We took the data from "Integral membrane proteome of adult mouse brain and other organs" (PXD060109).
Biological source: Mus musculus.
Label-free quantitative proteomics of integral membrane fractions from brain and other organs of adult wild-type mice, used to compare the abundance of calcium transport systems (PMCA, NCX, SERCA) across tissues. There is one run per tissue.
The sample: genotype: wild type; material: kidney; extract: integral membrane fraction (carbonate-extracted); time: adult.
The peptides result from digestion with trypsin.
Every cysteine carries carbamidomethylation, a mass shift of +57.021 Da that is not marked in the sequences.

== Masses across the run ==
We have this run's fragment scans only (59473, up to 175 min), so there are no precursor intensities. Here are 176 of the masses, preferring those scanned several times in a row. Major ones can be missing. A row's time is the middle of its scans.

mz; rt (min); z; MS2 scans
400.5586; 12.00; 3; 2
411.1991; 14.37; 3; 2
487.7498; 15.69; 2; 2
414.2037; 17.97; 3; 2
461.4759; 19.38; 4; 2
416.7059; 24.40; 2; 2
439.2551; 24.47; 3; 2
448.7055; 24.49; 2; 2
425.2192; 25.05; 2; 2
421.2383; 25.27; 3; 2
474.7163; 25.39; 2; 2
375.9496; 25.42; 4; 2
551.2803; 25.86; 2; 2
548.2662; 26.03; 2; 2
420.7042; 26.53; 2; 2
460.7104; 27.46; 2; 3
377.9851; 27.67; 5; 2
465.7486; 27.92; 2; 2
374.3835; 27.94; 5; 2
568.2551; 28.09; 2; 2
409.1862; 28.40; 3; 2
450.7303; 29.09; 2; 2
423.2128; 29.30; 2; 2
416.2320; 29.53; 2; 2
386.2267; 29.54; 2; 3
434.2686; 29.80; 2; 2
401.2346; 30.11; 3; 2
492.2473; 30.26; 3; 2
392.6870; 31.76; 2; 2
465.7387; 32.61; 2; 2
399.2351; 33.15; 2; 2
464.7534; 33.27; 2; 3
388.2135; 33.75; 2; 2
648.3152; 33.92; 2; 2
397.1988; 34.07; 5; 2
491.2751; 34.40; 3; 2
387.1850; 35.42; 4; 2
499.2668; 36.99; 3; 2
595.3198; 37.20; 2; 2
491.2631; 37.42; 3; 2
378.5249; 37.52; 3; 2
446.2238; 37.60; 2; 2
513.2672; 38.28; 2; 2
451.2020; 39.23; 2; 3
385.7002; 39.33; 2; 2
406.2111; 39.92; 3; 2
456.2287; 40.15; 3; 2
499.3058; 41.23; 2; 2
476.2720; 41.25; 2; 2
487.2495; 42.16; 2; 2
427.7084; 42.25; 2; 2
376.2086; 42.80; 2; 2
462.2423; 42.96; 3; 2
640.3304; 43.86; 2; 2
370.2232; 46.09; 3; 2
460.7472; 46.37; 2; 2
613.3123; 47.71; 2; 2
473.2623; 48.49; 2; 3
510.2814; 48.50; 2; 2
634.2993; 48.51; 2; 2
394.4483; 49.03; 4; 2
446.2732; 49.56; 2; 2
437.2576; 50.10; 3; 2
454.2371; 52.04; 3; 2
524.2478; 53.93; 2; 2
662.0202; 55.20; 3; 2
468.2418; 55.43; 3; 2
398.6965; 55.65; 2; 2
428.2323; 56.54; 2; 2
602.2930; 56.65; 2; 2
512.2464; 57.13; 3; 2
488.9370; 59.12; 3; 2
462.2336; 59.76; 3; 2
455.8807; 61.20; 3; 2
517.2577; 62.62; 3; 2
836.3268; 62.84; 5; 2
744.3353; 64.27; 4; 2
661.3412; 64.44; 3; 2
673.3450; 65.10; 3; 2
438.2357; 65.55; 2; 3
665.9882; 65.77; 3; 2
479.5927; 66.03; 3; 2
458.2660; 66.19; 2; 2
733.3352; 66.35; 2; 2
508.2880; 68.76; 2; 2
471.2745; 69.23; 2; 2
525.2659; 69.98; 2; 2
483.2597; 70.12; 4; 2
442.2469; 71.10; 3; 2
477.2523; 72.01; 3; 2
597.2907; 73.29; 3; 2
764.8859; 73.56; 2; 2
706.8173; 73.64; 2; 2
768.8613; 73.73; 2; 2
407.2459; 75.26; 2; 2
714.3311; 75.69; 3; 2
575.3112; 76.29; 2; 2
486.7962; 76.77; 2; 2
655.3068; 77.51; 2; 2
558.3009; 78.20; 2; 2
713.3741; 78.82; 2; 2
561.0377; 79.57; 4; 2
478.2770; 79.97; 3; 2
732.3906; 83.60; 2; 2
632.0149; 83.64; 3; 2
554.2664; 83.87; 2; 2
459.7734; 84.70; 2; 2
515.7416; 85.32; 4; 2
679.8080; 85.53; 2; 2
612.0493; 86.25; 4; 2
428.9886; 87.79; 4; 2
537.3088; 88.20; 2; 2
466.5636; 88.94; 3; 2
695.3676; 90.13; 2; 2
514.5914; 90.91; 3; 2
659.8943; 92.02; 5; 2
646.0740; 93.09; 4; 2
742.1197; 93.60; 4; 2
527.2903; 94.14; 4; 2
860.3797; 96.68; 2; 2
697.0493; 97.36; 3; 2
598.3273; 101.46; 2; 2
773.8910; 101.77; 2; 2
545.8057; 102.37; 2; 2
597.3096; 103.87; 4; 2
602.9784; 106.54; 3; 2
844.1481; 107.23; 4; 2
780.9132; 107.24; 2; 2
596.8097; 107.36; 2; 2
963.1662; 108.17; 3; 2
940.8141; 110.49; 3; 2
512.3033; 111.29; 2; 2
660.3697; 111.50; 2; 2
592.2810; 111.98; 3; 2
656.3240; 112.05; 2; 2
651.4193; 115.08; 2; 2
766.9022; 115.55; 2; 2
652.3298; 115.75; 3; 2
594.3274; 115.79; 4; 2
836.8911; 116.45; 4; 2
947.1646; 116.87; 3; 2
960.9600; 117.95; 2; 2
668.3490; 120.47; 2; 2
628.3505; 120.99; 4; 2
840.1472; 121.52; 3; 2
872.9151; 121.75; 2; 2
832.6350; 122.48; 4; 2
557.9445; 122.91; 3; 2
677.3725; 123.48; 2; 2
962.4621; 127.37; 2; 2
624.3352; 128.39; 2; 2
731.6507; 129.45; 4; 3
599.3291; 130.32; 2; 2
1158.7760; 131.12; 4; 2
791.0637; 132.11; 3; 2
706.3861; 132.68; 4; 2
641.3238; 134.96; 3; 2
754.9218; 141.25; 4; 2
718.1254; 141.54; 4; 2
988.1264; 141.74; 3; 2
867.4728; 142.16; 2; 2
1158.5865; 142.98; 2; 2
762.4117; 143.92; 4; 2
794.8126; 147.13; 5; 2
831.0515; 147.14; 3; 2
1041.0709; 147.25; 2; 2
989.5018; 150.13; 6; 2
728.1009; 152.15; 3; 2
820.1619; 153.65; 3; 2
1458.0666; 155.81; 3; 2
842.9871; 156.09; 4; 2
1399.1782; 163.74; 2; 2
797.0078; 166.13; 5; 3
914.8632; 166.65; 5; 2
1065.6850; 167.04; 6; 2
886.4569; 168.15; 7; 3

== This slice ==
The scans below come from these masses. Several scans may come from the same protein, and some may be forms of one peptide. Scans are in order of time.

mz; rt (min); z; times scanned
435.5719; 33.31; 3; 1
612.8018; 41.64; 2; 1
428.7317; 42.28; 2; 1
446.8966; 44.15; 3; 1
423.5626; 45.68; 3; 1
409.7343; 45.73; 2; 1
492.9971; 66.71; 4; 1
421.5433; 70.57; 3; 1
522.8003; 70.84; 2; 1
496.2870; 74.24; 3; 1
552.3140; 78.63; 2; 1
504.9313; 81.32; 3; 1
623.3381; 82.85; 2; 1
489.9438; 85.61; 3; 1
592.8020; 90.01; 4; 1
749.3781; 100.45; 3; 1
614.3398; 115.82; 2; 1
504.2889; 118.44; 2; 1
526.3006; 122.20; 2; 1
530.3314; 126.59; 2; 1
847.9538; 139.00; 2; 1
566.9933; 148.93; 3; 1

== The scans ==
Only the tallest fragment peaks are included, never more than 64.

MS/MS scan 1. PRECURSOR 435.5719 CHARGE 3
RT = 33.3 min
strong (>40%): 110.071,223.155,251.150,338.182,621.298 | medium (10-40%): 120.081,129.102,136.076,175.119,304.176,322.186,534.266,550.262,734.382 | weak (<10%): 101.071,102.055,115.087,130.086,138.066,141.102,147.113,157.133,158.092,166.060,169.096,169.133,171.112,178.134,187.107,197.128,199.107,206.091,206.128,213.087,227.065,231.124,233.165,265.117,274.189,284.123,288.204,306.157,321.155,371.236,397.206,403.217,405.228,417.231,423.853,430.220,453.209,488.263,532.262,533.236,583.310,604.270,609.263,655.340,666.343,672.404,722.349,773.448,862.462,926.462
Potential peptides: {"LKHPVM(+15.99)SVSYK": "99%"}
Annotation:
110.07	H immonium
129.10	y(1)-18
130.09	y(1)-17
136.08	Y immonium
147.11	y(1)
199.11	y(3)^2
397.21	y(3)
532.26	y(9)^2
583.31	y(5)
666.34	y(6)-64
862.46	y(8)-64
926.46	y(8)

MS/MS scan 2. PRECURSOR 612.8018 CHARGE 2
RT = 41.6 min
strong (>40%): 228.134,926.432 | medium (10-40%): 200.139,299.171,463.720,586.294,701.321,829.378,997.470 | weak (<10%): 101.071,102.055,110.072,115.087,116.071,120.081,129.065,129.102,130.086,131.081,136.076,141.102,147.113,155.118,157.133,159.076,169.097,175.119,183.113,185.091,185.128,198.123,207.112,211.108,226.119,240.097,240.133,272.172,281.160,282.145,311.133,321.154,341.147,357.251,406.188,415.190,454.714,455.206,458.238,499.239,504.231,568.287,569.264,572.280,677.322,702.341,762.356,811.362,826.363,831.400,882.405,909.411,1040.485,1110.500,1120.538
Potential peptides: {"NLAPQDQGERP": "99%"}
Annotation:
101.07	Q immonium
102.06	E immonium
116.07	y(1)
141.10	int. AP-28
157.13	int. LA-28
169.10	int. AP
185.13	int. LA
198.12	int. PQ-28
200.14	a(2)
211.11	b(2)-17
226.12	int. PQ
228.13	b(2)
272.17	y(2)
281.16	b(3)-18
282.15	b(3)-17
299.17	b(3)
341.15	int. PQD
406.19	y(7)-18^2
415.19	y(7)^2
454.71	y(8)-18^2
455.21	y(8)-17^2
458.24	y(4)
463.72	y(8)^2
499.24	y(9)^2
568.29	y(5)-18
569.26	y(5)-17
586.29	y(5)
701.32	y(6)
811.36	y(7)-18
829.38	y(7)
909.41	y(8)-17
926.43	y(8)
997.47	y(9)

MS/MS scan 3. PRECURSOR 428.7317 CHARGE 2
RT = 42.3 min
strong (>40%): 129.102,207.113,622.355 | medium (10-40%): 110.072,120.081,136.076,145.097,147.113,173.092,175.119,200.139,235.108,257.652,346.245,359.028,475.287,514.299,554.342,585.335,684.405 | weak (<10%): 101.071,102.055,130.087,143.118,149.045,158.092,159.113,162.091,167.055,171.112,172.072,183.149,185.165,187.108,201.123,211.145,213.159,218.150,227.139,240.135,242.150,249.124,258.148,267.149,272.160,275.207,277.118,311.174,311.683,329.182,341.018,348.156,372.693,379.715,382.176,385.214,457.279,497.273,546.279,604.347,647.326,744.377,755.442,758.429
Potential peptides: {"SFFEAKK": "99%"}
Annotation:
102.06	E immonium
120.08	F immonium
129.10	y(1)-18
130.09	y(1)-17
147.11	y(1)
207.11	a(2)
235.11	b(2)
275.21	y(2)
311.17	int. EAK-18
311.68	y(5)^2
329.18	int. EAK
346.25	y(3)
348.16	int. FEA
382.18	b(3)
385.21	y(6)^2
457.28	y(4)-18
475.29	y(4)
604.35	y(5)-18
622.36	y(5)

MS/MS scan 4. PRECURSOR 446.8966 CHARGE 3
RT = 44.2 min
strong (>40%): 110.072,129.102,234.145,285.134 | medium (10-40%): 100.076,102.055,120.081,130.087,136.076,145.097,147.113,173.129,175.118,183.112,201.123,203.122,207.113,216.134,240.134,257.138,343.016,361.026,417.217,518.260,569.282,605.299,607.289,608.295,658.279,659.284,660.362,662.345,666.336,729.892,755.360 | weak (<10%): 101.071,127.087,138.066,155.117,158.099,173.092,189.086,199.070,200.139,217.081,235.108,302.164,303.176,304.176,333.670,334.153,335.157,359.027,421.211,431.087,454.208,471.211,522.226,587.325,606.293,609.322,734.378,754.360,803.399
Potential peptides: {"FRLTSESTNQR": "90%"}
Annotation:
101.07	Q immonium
102.06	E immonium
120.08	F immonium
175.12	y(1)
303.18	y(2)
304.18	b(2)
417.22	y(3)
587.33	b(5)-18
605.30	y(5)
734.38	b(6)
803.40	b(7)-18

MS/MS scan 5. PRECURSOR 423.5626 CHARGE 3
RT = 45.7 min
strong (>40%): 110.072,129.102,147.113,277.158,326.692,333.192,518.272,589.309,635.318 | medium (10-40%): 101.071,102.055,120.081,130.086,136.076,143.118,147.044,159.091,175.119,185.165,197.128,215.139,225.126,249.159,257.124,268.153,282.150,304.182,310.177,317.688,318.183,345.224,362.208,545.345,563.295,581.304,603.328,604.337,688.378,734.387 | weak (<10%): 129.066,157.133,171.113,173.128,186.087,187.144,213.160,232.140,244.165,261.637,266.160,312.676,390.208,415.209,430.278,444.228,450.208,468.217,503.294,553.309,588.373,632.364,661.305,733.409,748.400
Potential peptides: {"HKDSLVAGQWK": "99%"}
Annotation:
101.07	Q immonium
110.07	H immonium
129.10	y(1)-18
130.09	y(1)-17
147.11	y(1)
159.09	W immonium
257.12	int. AGQ
266.16	b(2)
282.15	b(5)-18^2
333.19	y(2)
444.23	y(3)-17
450.21	b(4)-18
468.22	b(4)
518.27	y(4)
553.31	a(5)
563.30	b(5)-18
581.30	b(5)
589.31	y(5)
688.38	y(6)
734.39	b(7)-17

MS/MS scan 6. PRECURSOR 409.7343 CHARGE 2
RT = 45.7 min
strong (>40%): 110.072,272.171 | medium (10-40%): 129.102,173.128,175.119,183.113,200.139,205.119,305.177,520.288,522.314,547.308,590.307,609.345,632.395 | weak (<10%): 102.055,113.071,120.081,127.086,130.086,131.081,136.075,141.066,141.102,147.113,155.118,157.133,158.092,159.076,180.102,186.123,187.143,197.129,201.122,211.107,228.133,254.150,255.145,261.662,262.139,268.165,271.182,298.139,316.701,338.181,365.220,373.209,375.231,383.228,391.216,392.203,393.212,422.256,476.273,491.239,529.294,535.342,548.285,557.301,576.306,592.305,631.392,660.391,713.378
Potential peptides: {"GTLATLDK": "90%"}
Annotation:
129.10	y(1)-18
130.09	y(1)-17
131.08	a(2)
141.07	b(2)-18
147.11	y(1)
159.08	b(2)
254.15	b(3)-18
262.14	y(2)
476.27	y(4)
529.29	y(5)-18
547.31	y(5)
660.39	y(6)

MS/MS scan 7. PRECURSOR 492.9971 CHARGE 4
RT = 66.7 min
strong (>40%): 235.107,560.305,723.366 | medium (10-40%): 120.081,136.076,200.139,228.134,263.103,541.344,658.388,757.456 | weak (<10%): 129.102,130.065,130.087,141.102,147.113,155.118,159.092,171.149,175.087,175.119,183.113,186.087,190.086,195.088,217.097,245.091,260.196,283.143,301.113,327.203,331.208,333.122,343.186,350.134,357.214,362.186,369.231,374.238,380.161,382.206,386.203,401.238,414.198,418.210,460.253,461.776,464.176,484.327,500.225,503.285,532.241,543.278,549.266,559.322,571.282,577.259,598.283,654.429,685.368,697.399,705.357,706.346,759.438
Potential peptides: {"GHSFSFHGAALTAPQQGQK": "65%"}
Annotation:
120.08	F immonium
129.10	y(1)-18
130.09	y(1)-17
147.11	y(1)
195.09	b(2)
343.19	y(6)^2
460.25	y(4)
500.23	b(10)^2
571.28	y(5)-17
598.28	b(12)-18^2
685.37	y(6)
Likely interfering peptide: DFYGENIK (2+, m/z 493.23): y(2) 260.20, b(2) 263.10, y(3) 374.24, y(4) 503.29, y(5) 560.31, y(6) 723.37

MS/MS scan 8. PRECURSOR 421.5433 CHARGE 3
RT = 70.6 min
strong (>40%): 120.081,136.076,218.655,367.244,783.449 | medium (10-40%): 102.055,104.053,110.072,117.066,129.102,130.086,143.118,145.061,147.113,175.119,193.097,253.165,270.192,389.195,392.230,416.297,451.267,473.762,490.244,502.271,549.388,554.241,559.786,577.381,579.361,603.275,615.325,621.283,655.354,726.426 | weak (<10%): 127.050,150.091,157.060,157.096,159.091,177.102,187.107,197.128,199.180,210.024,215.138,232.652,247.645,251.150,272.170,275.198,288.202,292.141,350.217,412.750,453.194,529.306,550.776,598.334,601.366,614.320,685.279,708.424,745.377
Potential peptides: no confident match
Several fragments fit a peptide of similar m/z: LRPPIMTMM(+15.99)R (3+, m/z 421.22): y(1) 175.12, b(2) 270.19, b(3) 367.24, y(3) 453.19, y(4) 554.24, b(5) 577.38, y(5) 685.28, b(6) 708.42

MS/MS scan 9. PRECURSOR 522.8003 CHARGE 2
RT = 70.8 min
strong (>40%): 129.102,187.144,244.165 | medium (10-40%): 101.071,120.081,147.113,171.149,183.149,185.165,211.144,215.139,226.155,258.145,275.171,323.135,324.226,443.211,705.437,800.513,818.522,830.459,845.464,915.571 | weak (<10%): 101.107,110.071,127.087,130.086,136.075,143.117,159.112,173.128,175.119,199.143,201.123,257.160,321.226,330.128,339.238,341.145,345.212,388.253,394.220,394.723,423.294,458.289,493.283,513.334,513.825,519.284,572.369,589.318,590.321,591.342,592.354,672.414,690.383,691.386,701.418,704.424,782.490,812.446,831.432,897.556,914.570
Potential peptides: {"TIEEALIQK": "99%"}
Annotation:
101.07	Q immonium
101.11	K immonium
129.10	y(1)-18
130.09	y(1)-17
147.11	y(1)
187.14	a(2)
215.14	b(2)
257.16	y(2)-18
258.15	y(2)-17
275.17	y(2)
330.13	int. EEA
388.25	y(3)
443.21	int. IEEA
572.37	y(5)
701.42	y(6)
812.45	y(7)-18
830.46	y(7)

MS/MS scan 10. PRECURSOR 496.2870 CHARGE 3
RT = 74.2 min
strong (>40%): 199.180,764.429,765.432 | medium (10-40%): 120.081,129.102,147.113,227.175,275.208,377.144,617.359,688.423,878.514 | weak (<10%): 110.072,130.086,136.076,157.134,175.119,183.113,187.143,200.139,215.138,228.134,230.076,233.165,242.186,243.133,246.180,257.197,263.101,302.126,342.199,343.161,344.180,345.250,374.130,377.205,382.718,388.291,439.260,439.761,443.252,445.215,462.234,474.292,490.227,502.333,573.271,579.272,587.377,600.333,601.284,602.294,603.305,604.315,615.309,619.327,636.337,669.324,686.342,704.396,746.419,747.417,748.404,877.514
Potential peptides: {"IKNSGDALTLEVVK": "90%"}
Annotation:
129.10	y(1)-18
130.09	y(1)-17
147.11	y(1)
242.19	b(2)
246.18	y(2)
345.25	y(3)
474.29	y(4)
587.38	y(5)
615.31	b(6)
669.32	b(7)-17
686.34	b(7)
688.42	y(6)

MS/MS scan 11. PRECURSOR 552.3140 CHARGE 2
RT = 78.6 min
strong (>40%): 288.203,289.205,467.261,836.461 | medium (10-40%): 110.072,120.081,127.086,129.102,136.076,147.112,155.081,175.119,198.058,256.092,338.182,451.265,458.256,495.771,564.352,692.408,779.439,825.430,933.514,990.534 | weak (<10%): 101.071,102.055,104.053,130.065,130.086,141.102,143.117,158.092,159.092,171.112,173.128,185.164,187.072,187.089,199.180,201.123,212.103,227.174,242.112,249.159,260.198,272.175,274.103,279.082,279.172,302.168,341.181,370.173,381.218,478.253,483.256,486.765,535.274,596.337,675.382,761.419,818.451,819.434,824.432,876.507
Potential peptides: {"LGPGSQLLYR": "99%"}
Annotation:
101.07	Q immonium
127.09	int. GP-28
136.08	Y immonium
143.12	a(2)
155.08	int. GP
158.09	y(1)-17
171.11	b(2)
175.12	y(1)
199.18	int. LL-28
212.10	int. GPG
227.17	int. LL
242.11	int. PGS
338.18	y(2)
370.17	int. PGSQ
381.22	y(6)-18^2
451.27	y(3)
458.26	y(8)-18^2
467.26	y(8)^2
483.26	int. PGSQL
486.77	y(9)-18^2
495.77	y(9)^2
564.35	y(4)
596.34	int. PGSQLL
675.38	y(5)-17
692.41	y(5)
779.44	y(6)
818.45	y(7)-18
819.43	y(7)-17
836.46	y(7)
933.51	y(8)
990.53	y(9)

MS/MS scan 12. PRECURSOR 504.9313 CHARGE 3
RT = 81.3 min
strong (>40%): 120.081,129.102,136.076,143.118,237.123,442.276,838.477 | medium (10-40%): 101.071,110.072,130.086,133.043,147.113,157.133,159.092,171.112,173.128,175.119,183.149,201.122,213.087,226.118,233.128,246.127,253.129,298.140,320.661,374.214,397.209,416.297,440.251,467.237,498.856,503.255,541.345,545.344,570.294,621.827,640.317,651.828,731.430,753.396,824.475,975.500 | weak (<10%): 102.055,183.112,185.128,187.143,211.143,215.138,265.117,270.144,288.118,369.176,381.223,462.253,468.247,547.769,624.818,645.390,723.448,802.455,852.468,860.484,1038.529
Potential peptides: {"LPYTDAVLHEAQR": "99%"}
Annotation:
101.07	Q immonium
102.06	E immonium
110.07	H immonium
136.08	Y immonium
175.12	y(1)
183.15	a(2)
211.14	b(2)
288.12	int. TDA
320.66	y(5)^2
374.21	b(3)
462.25	y(8)^2
467.24	y(12)^3
503.26	y(4)
570.29	b(10)^2
640.32	y(5)
651.83	y(11)^2
753.40	y(6)
852.47	y(7)
1038.53	y(9)

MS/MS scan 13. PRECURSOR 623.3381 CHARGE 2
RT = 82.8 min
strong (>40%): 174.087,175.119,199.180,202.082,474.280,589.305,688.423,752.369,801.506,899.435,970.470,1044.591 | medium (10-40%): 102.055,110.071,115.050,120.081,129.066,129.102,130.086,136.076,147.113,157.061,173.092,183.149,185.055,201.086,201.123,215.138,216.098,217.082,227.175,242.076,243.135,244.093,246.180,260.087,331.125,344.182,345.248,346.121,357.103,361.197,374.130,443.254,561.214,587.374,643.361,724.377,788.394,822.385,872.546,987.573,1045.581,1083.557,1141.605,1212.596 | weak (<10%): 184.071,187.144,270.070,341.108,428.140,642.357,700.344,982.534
Relative to scan 10, this peptide measures about 241.18 Da lighter. The peaks in common include that scan's y(1), y(2), y(3), y(5) and y(6). Moved by the same mass: scan 10's b(6) to 374.13 (b(4) here).
Potential peptides: {"NSGDALTLEVVK": "99%"}
Annotation:
102.06	E immonium
129.10	y(1)-18
130.09	y(1)-17
147.11	y(1)
174.09	a(2)
184.07	b(2)-18
185.06	b(2)-17
202.08	b(2)
242.08	b(3)-17
244.09	int. GDA
246.18	y(2)
260.09	int. SGD
331.13	int. SGDA
344.18	int. TLE
345.25	y(3)
357.10	b(4)-17
374.13	b(4)
428.14	b(5)-17
587.37	y(5)
688.42	y(6)
801.51	y(7)
872.55	y(8)
987.57	y(9)
1044.59	y(10)

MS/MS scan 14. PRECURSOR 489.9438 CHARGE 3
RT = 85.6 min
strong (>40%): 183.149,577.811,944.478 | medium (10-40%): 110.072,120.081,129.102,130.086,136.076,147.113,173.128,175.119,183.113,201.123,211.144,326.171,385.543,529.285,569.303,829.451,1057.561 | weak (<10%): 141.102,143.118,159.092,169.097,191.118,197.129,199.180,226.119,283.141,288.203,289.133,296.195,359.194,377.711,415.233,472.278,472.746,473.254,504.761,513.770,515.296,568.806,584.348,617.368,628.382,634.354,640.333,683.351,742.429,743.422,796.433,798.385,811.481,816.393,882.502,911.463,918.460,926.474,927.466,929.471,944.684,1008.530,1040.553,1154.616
Potential peptides: {"ISIPLDSNLRPDK": "99%"}
Annotation:
129.10	y(1)-18
130.09	y(1)-17
147.11	y(1)
173.13	a(2)
183.11	b(2)-18
183.15	int. IP-28
201.12	b(2)
211.14	int. IP
296.20	b(3)-18
326.17	int. PLD
359.19	y(3)
385.54	y(10)^3
415.23	y(7)^2
472.75	y(8)^2
515.30	y(4)
529.29	y(9)^2
568.81	y(10)-18^2
569.30	y(10)-17^2
577.81	y(10)^2
628.38	y(5)
634.35	y(11)^2
640.33	int. PLDSNL
742.43	y(6)
829.45	y(7)
926.47	y(8)-18
944.48	y(8)
1057.56	y(9)
1154.62	y(10)

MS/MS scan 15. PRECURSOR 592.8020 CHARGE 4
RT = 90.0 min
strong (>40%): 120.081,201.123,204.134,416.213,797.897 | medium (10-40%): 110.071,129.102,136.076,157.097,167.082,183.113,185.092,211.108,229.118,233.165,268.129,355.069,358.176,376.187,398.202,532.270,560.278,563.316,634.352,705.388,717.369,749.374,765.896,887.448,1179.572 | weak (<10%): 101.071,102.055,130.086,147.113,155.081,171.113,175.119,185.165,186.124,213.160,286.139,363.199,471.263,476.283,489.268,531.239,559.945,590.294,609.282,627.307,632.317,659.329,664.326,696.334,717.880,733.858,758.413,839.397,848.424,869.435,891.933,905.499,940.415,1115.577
Potential peptides: {"EVFLPSTPGLGM(+15.99)HVEVKDPDGK": "99%"}
Annotation:
102.06	a(1)
110.07	H immonium
120.08	F immonium
129.10	y(1)-18
130.09	y(1)-17
147.11	y(1)
155.08	int. PG
157.10	int. PS-28
167.08	int. PS-18
171.11	int. GL
185.09	int. PS
186.12	y(2)-18
201.12	a(2)
204.13	y(2)
211.11	b(2)-18
229.12	b(2)
268.13	int. PST-18
286.14	int. PST
358.18	b(3)-18
376.19	b(3)
398.20	y(4)-18
416.21	y(4)
471.26	b(4)-18
489.27	b(4)
531.24	y(5)
532.27	y(15)^3
609.28	int. PGLGM(+15.99)H
627.31	y(18)^3
632.32	y(12)-64^2
659.33	y(6)
664.33	y(12)^2
717.37	y(14)-64^2
749.37	y(14)^2
758.41	y(7)
765.90	y(15)-64^2
797.90	y(15)^2
848.42	y(16)^2
869.44	y(8)-18
887.45	y(8)
891.93	y(17)^2

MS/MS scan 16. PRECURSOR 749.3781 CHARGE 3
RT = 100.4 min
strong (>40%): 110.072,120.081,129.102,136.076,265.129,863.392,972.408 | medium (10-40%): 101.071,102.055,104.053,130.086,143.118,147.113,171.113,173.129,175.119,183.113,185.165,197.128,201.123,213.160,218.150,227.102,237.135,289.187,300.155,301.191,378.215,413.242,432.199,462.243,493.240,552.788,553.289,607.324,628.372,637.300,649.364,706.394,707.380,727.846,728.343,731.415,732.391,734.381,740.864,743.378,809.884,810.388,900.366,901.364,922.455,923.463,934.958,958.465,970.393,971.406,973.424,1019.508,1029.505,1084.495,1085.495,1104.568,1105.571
Potential peptides: {"(+27.99)-VHLDIQVGEHANNYPEIAAK": "85%"}
Annotation:
101.07	Q immonium
102.06	E immonium
110.07	H immonium
129.10	y(1)-18
130.09	y(1)-17
136.08	Y immonium
147.11	y(1)
201.12	y(2)-17
218.15	y(2)
237.14	a(2)
265.13	b(2)
289.19	y(3)
378.22	b(3)
493.24	b(4)
628.37	y(6)
734.38	b(6)
743.38	precursor-18^3
809.88	b(14)^2
810.39	b(14)^2 isotope
934.96	y(17)^2
1019.51	b(9)

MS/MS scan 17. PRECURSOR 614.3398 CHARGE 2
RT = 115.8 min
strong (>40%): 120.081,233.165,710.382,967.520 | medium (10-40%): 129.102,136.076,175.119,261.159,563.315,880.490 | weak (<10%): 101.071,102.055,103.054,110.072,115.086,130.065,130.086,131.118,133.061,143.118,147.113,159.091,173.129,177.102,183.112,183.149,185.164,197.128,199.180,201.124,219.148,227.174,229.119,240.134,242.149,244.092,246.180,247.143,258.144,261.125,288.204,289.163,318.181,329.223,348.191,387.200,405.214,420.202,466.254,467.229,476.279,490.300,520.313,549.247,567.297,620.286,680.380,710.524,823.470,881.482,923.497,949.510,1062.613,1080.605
Potential peptides: {"FLSGIFSSTLR": "99%"}
Annotation:
120.08	F immonium
173.13	int. LS-28
175.12	y(1)
183.11	int. LS-18
201.12	int. LS
233.17	a(2)
240.13	int. LSG-18
258.14	int. LSG
261.16	b(2)
288.20	y(2)
318.18	int. GIF
348.19	b(3)
387.20	b(4)-18
405.21	b(4)
476.28	y(4)
563.32	y(5)
710.38	y(6)
823.47	y(7)
880.49	y(8)
949.51	y(9)-18
967.52	y(9)
1080.61	y(10)

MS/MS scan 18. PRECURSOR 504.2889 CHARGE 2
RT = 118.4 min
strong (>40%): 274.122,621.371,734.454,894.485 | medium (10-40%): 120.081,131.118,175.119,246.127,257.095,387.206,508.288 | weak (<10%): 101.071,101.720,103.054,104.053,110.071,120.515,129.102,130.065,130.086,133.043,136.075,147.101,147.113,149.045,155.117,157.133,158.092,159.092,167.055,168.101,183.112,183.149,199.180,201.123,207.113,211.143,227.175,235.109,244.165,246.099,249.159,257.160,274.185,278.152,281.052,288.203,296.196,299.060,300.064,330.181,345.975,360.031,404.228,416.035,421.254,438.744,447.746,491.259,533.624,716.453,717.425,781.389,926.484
Potential peptides: {"ICLLSFVR": "99%"}
Annotation:
120.08	F immonium
133.04	C(cam) immonium
158.09	y(1)-17
175.12	y(1)
183.11	int. LS-18
199.18	int. LL-28
201.12	int. LS
207.11	int. SF-28
227.18	int. LL
235.11	int. SF
246.13	a(2)
257.16	y(2)-17
274.12	b(2)
274.19	y(2)
387.21	b(3)
404.23	y(3)-17
421.25	y(3)
438.74	y(7)-18^2
447.75	y(7)^2
491.26	y(4)-17
508.29	y(4)
621.37	y(5)
717.43	y(6)-17
734.45	y(6)
894.49	y(7)

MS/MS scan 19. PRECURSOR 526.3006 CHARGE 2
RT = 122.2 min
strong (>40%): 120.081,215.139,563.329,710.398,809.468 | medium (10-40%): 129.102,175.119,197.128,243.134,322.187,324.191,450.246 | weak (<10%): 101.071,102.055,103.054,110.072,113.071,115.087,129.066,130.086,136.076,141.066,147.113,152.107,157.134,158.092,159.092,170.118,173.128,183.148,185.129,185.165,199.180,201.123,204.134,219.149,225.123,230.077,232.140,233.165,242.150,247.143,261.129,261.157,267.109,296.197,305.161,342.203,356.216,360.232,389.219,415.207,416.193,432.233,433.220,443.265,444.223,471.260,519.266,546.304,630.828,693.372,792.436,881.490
Potential peptides: {"ELVFLQFR": "99%"}
Annotation:
101.07	Q immonium
102.06	a(1)
120.08	F immonium
158.09	y(1)-17
175.12	y(1)
215.14	a(2)
219.15	int. VF-28
225.12	b(2)-18
242.15	int. LQ
243.13	b(2)
247.14	int. VF
305.16	y(2)-17
322.19	y(2)
324.19	b(3)-18
342.20	b(3)
389.22	int. FLQ
432.23	y(3)-18
433.22	y(3)-17
450.25	y(3)
471.26	b(4)-18
546.30	y(4)-17
563.33	y(4)
693.37	y(5)-17
710.40	y(5)
792.44	y(6)-17
809.47	y(6)

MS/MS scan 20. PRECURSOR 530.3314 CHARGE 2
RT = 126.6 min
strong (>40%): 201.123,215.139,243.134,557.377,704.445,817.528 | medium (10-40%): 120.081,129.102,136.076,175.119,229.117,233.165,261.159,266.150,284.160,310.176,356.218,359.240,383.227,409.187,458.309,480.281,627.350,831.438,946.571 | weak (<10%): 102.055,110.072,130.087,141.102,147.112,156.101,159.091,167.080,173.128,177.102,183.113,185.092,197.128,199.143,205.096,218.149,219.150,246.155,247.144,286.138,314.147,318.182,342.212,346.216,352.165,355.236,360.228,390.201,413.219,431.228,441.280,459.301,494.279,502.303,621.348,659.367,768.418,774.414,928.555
Potential peptides: {"LELFVVLAR": "99%"}
Annotation:
102.06	E immonium
120.08	F immonium
175.12	y(1)
199.14	int. VV
215.14	a(2)
219.15	int. FV-28
233.17	int. LF-28
243.13	b(2)
246.16	y(2)
247.14	int. FV
261.16	int. LF
342.21	y(3)-17
356.22	b(3)
359.24	y(3)
360.23	int. LFV
390.20	int. ELF
441.28	y(4)-17
458.31	y(4)
557.38	y(5)
704.45	y(6)
817.53	y(7)
928.56	y(8)-18
946.57	y(8)

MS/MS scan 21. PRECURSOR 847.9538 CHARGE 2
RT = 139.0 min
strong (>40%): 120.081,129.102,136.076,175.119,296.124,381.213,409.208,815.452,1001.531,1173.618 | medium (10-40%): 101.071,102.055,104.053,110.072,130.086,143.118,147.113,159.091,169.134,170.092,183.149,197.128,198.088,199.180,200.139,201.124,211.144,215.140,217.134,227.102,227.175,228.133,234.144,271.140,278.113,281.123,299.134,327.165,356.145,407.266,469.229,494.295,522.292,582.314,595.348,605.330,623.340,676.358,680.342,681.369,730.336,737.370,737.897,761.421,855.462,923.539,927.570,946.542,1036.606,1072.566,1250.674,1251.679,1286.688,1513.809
Potential peptides: {"(-17.03)-QSPLITAWPEELISK": "99%"}
Annotation:
101.07	Q immonium
102.06	E immonium
129.10	y(1)-18
130.09	y(1)-17
147.11	y(1)
159.09	W immonium
234.14	y(2)
278.11	b(3)-18
296.12	b(3)
356.15	int. PEE
381.21	a(4)
409.21	b(4)
469.23	int. PEEL
494.30	a(5)
522.29	b(5)
582.31	int. PEELI
595.35	a(6)
605.33	b(6)-18
623.34	b(6)
815.45	y(7)
1001.53	y(8)
1072.57	y(9)
1173.62	y(10)
1286.69	y(11)

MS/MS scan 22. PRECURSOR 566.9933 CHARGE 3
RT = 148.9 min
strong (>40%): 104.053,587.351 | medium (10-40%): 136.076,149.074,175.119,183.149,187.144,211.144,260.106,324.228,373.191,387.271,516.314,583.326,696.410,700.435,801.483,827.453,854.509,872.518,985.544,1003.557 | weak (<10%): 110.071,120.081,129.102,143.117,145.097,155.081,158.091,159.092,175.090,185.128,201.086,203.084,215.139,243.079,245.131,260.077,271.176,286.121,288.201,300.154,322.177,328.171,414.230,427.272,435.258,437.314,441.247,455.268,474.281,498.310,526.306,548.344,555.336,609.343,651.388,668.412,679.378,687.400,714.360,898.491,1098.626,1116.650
Potential peptides: {"MQLPLLMATIAEVLR": "99%"}
Annotation:
104.05	M immonium
158.09	y(1)-17
175.09	int. MA-28
175.12	y(1)
183.15	int. LP-28
185.13	int. IA
187.14	int. TI-28
201.09	int. AE
203.08	int. MA
211.14	int. LP
215.14	int. TI
243.08	b(2)-17
245.13	int. LM
260.11	b(2)
271.18	y(2)-17
288.20	y(2)
300.15	int. AEV
324.23	int. LPL
373.19	b(3)
387.27	y(3)
437.31	int. LPLL
455.27	int. PLLM
516.31	y(4)
526.31	int. PLLMA
555.34	a(5)
583.33	b(5)
587.35	y(5)
668.41	a(6)
679.38	b(6)-17
696.41	b(6)
700.44	y(6)
801.48	y(7)
827.45	b(7)
854.51	y(8)-18
872.52	y(8)
898.49	b(8)
985.54	y(9)-18
1003.56	y(9)
1098.63	y(10)-18
1116.65	y(10)

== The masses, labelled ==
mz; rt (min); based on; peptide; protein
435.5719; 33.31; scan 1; LKHPVM(+15.99)SVSYK; Pacc1
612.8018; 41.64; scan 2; NLAPQDQGERP; Cyp21
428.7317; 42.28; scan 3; SFFEAKK; Tmed4 (or a close relative)
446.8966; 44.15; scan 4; FRLTSESTNQR; Tmed4
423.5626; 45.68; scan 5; HKDSLVAGQWK; Cyp21
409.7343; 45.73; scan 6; GTLATLDK; Cyp2s1
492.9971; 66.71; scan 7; GHSFSFHGAALTAPQQGQK (uncertain); H6pd, if the peptide is right
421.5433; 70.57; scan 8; no label; -
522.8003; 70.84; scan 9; TIEEALIQK; Cyp21
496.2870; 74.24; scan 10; IKNSGDALTLEVVK; Slc22a19
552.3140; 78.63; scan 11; LGPGSQLLYR; Cyp21
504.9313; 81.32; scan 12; LPYTDAVLHEAQR; Cyp2s1
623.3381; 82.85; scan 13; NSGDALTLEVVK; Slc22a19
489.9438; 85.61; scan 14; ISIPLDSNLRPDK; Slc22a19
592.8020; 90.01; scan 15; EVFLPSTPGLGM(+15.99)HVEVKDPDGK; Tmed4
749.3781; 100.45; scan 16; (+27.99)-VHLDIQVGEHANNYPEIAAK; Tmed4
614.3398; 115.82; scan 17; FLSGIFSSTLR; Slc22a19
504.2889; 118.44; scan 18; ICLLSFVR; Slc22a19
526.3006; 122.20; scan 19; ELVFLQFR; Pacc1
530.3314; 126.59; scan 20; LELFVVLAR; Cyp21
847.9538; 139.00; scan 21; (-17.03)-QSPLITAWPEELISK; H6pd
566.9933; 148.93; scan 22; MQLPLLMATIAEVLR; Cyp21

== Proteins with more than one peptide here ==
- Scans 1 and 19: 2 peptides of Proton-activated chloride channel (Pacc1, Q9D771). These scans cover residues 96-106 and 181-188 of its 350 residues.
- Scans 2, 5, 9, 11, 20 and 22: 6 peptides of Steroid 21-hydroxylase (Cyp21, P03940). These scans cover residues 77-85, 239-249, 320-329, 332-346, 428-436 and 477-487 of its 487 residues.
- Scans 3, 4, 15 and 16: 4 peptides of Transmembrane emp24 domain-containing protein 4 (Tmed4, Q8R1V4). These scans cover residues 66-87, 131-150, 184-194 and 219-225 of its 227 residues. 1 of the peptides could also come from a close relative.
- Scans 6 and 12: 2 peptides of Cytochrome P450 2S1 (Cyp2s1, Q9DBX6). These scans cover residues 103-110 and 351-363 of its 501 residues.
- Scans 10, 13, 14, 17 and 18: 5 peptides of Solute carrier family 22 member 19 (Slc22a19, Q8VCA0). These scans cover residues 75-87, 204-214, 308-321 and 350-357 of its 551 residues.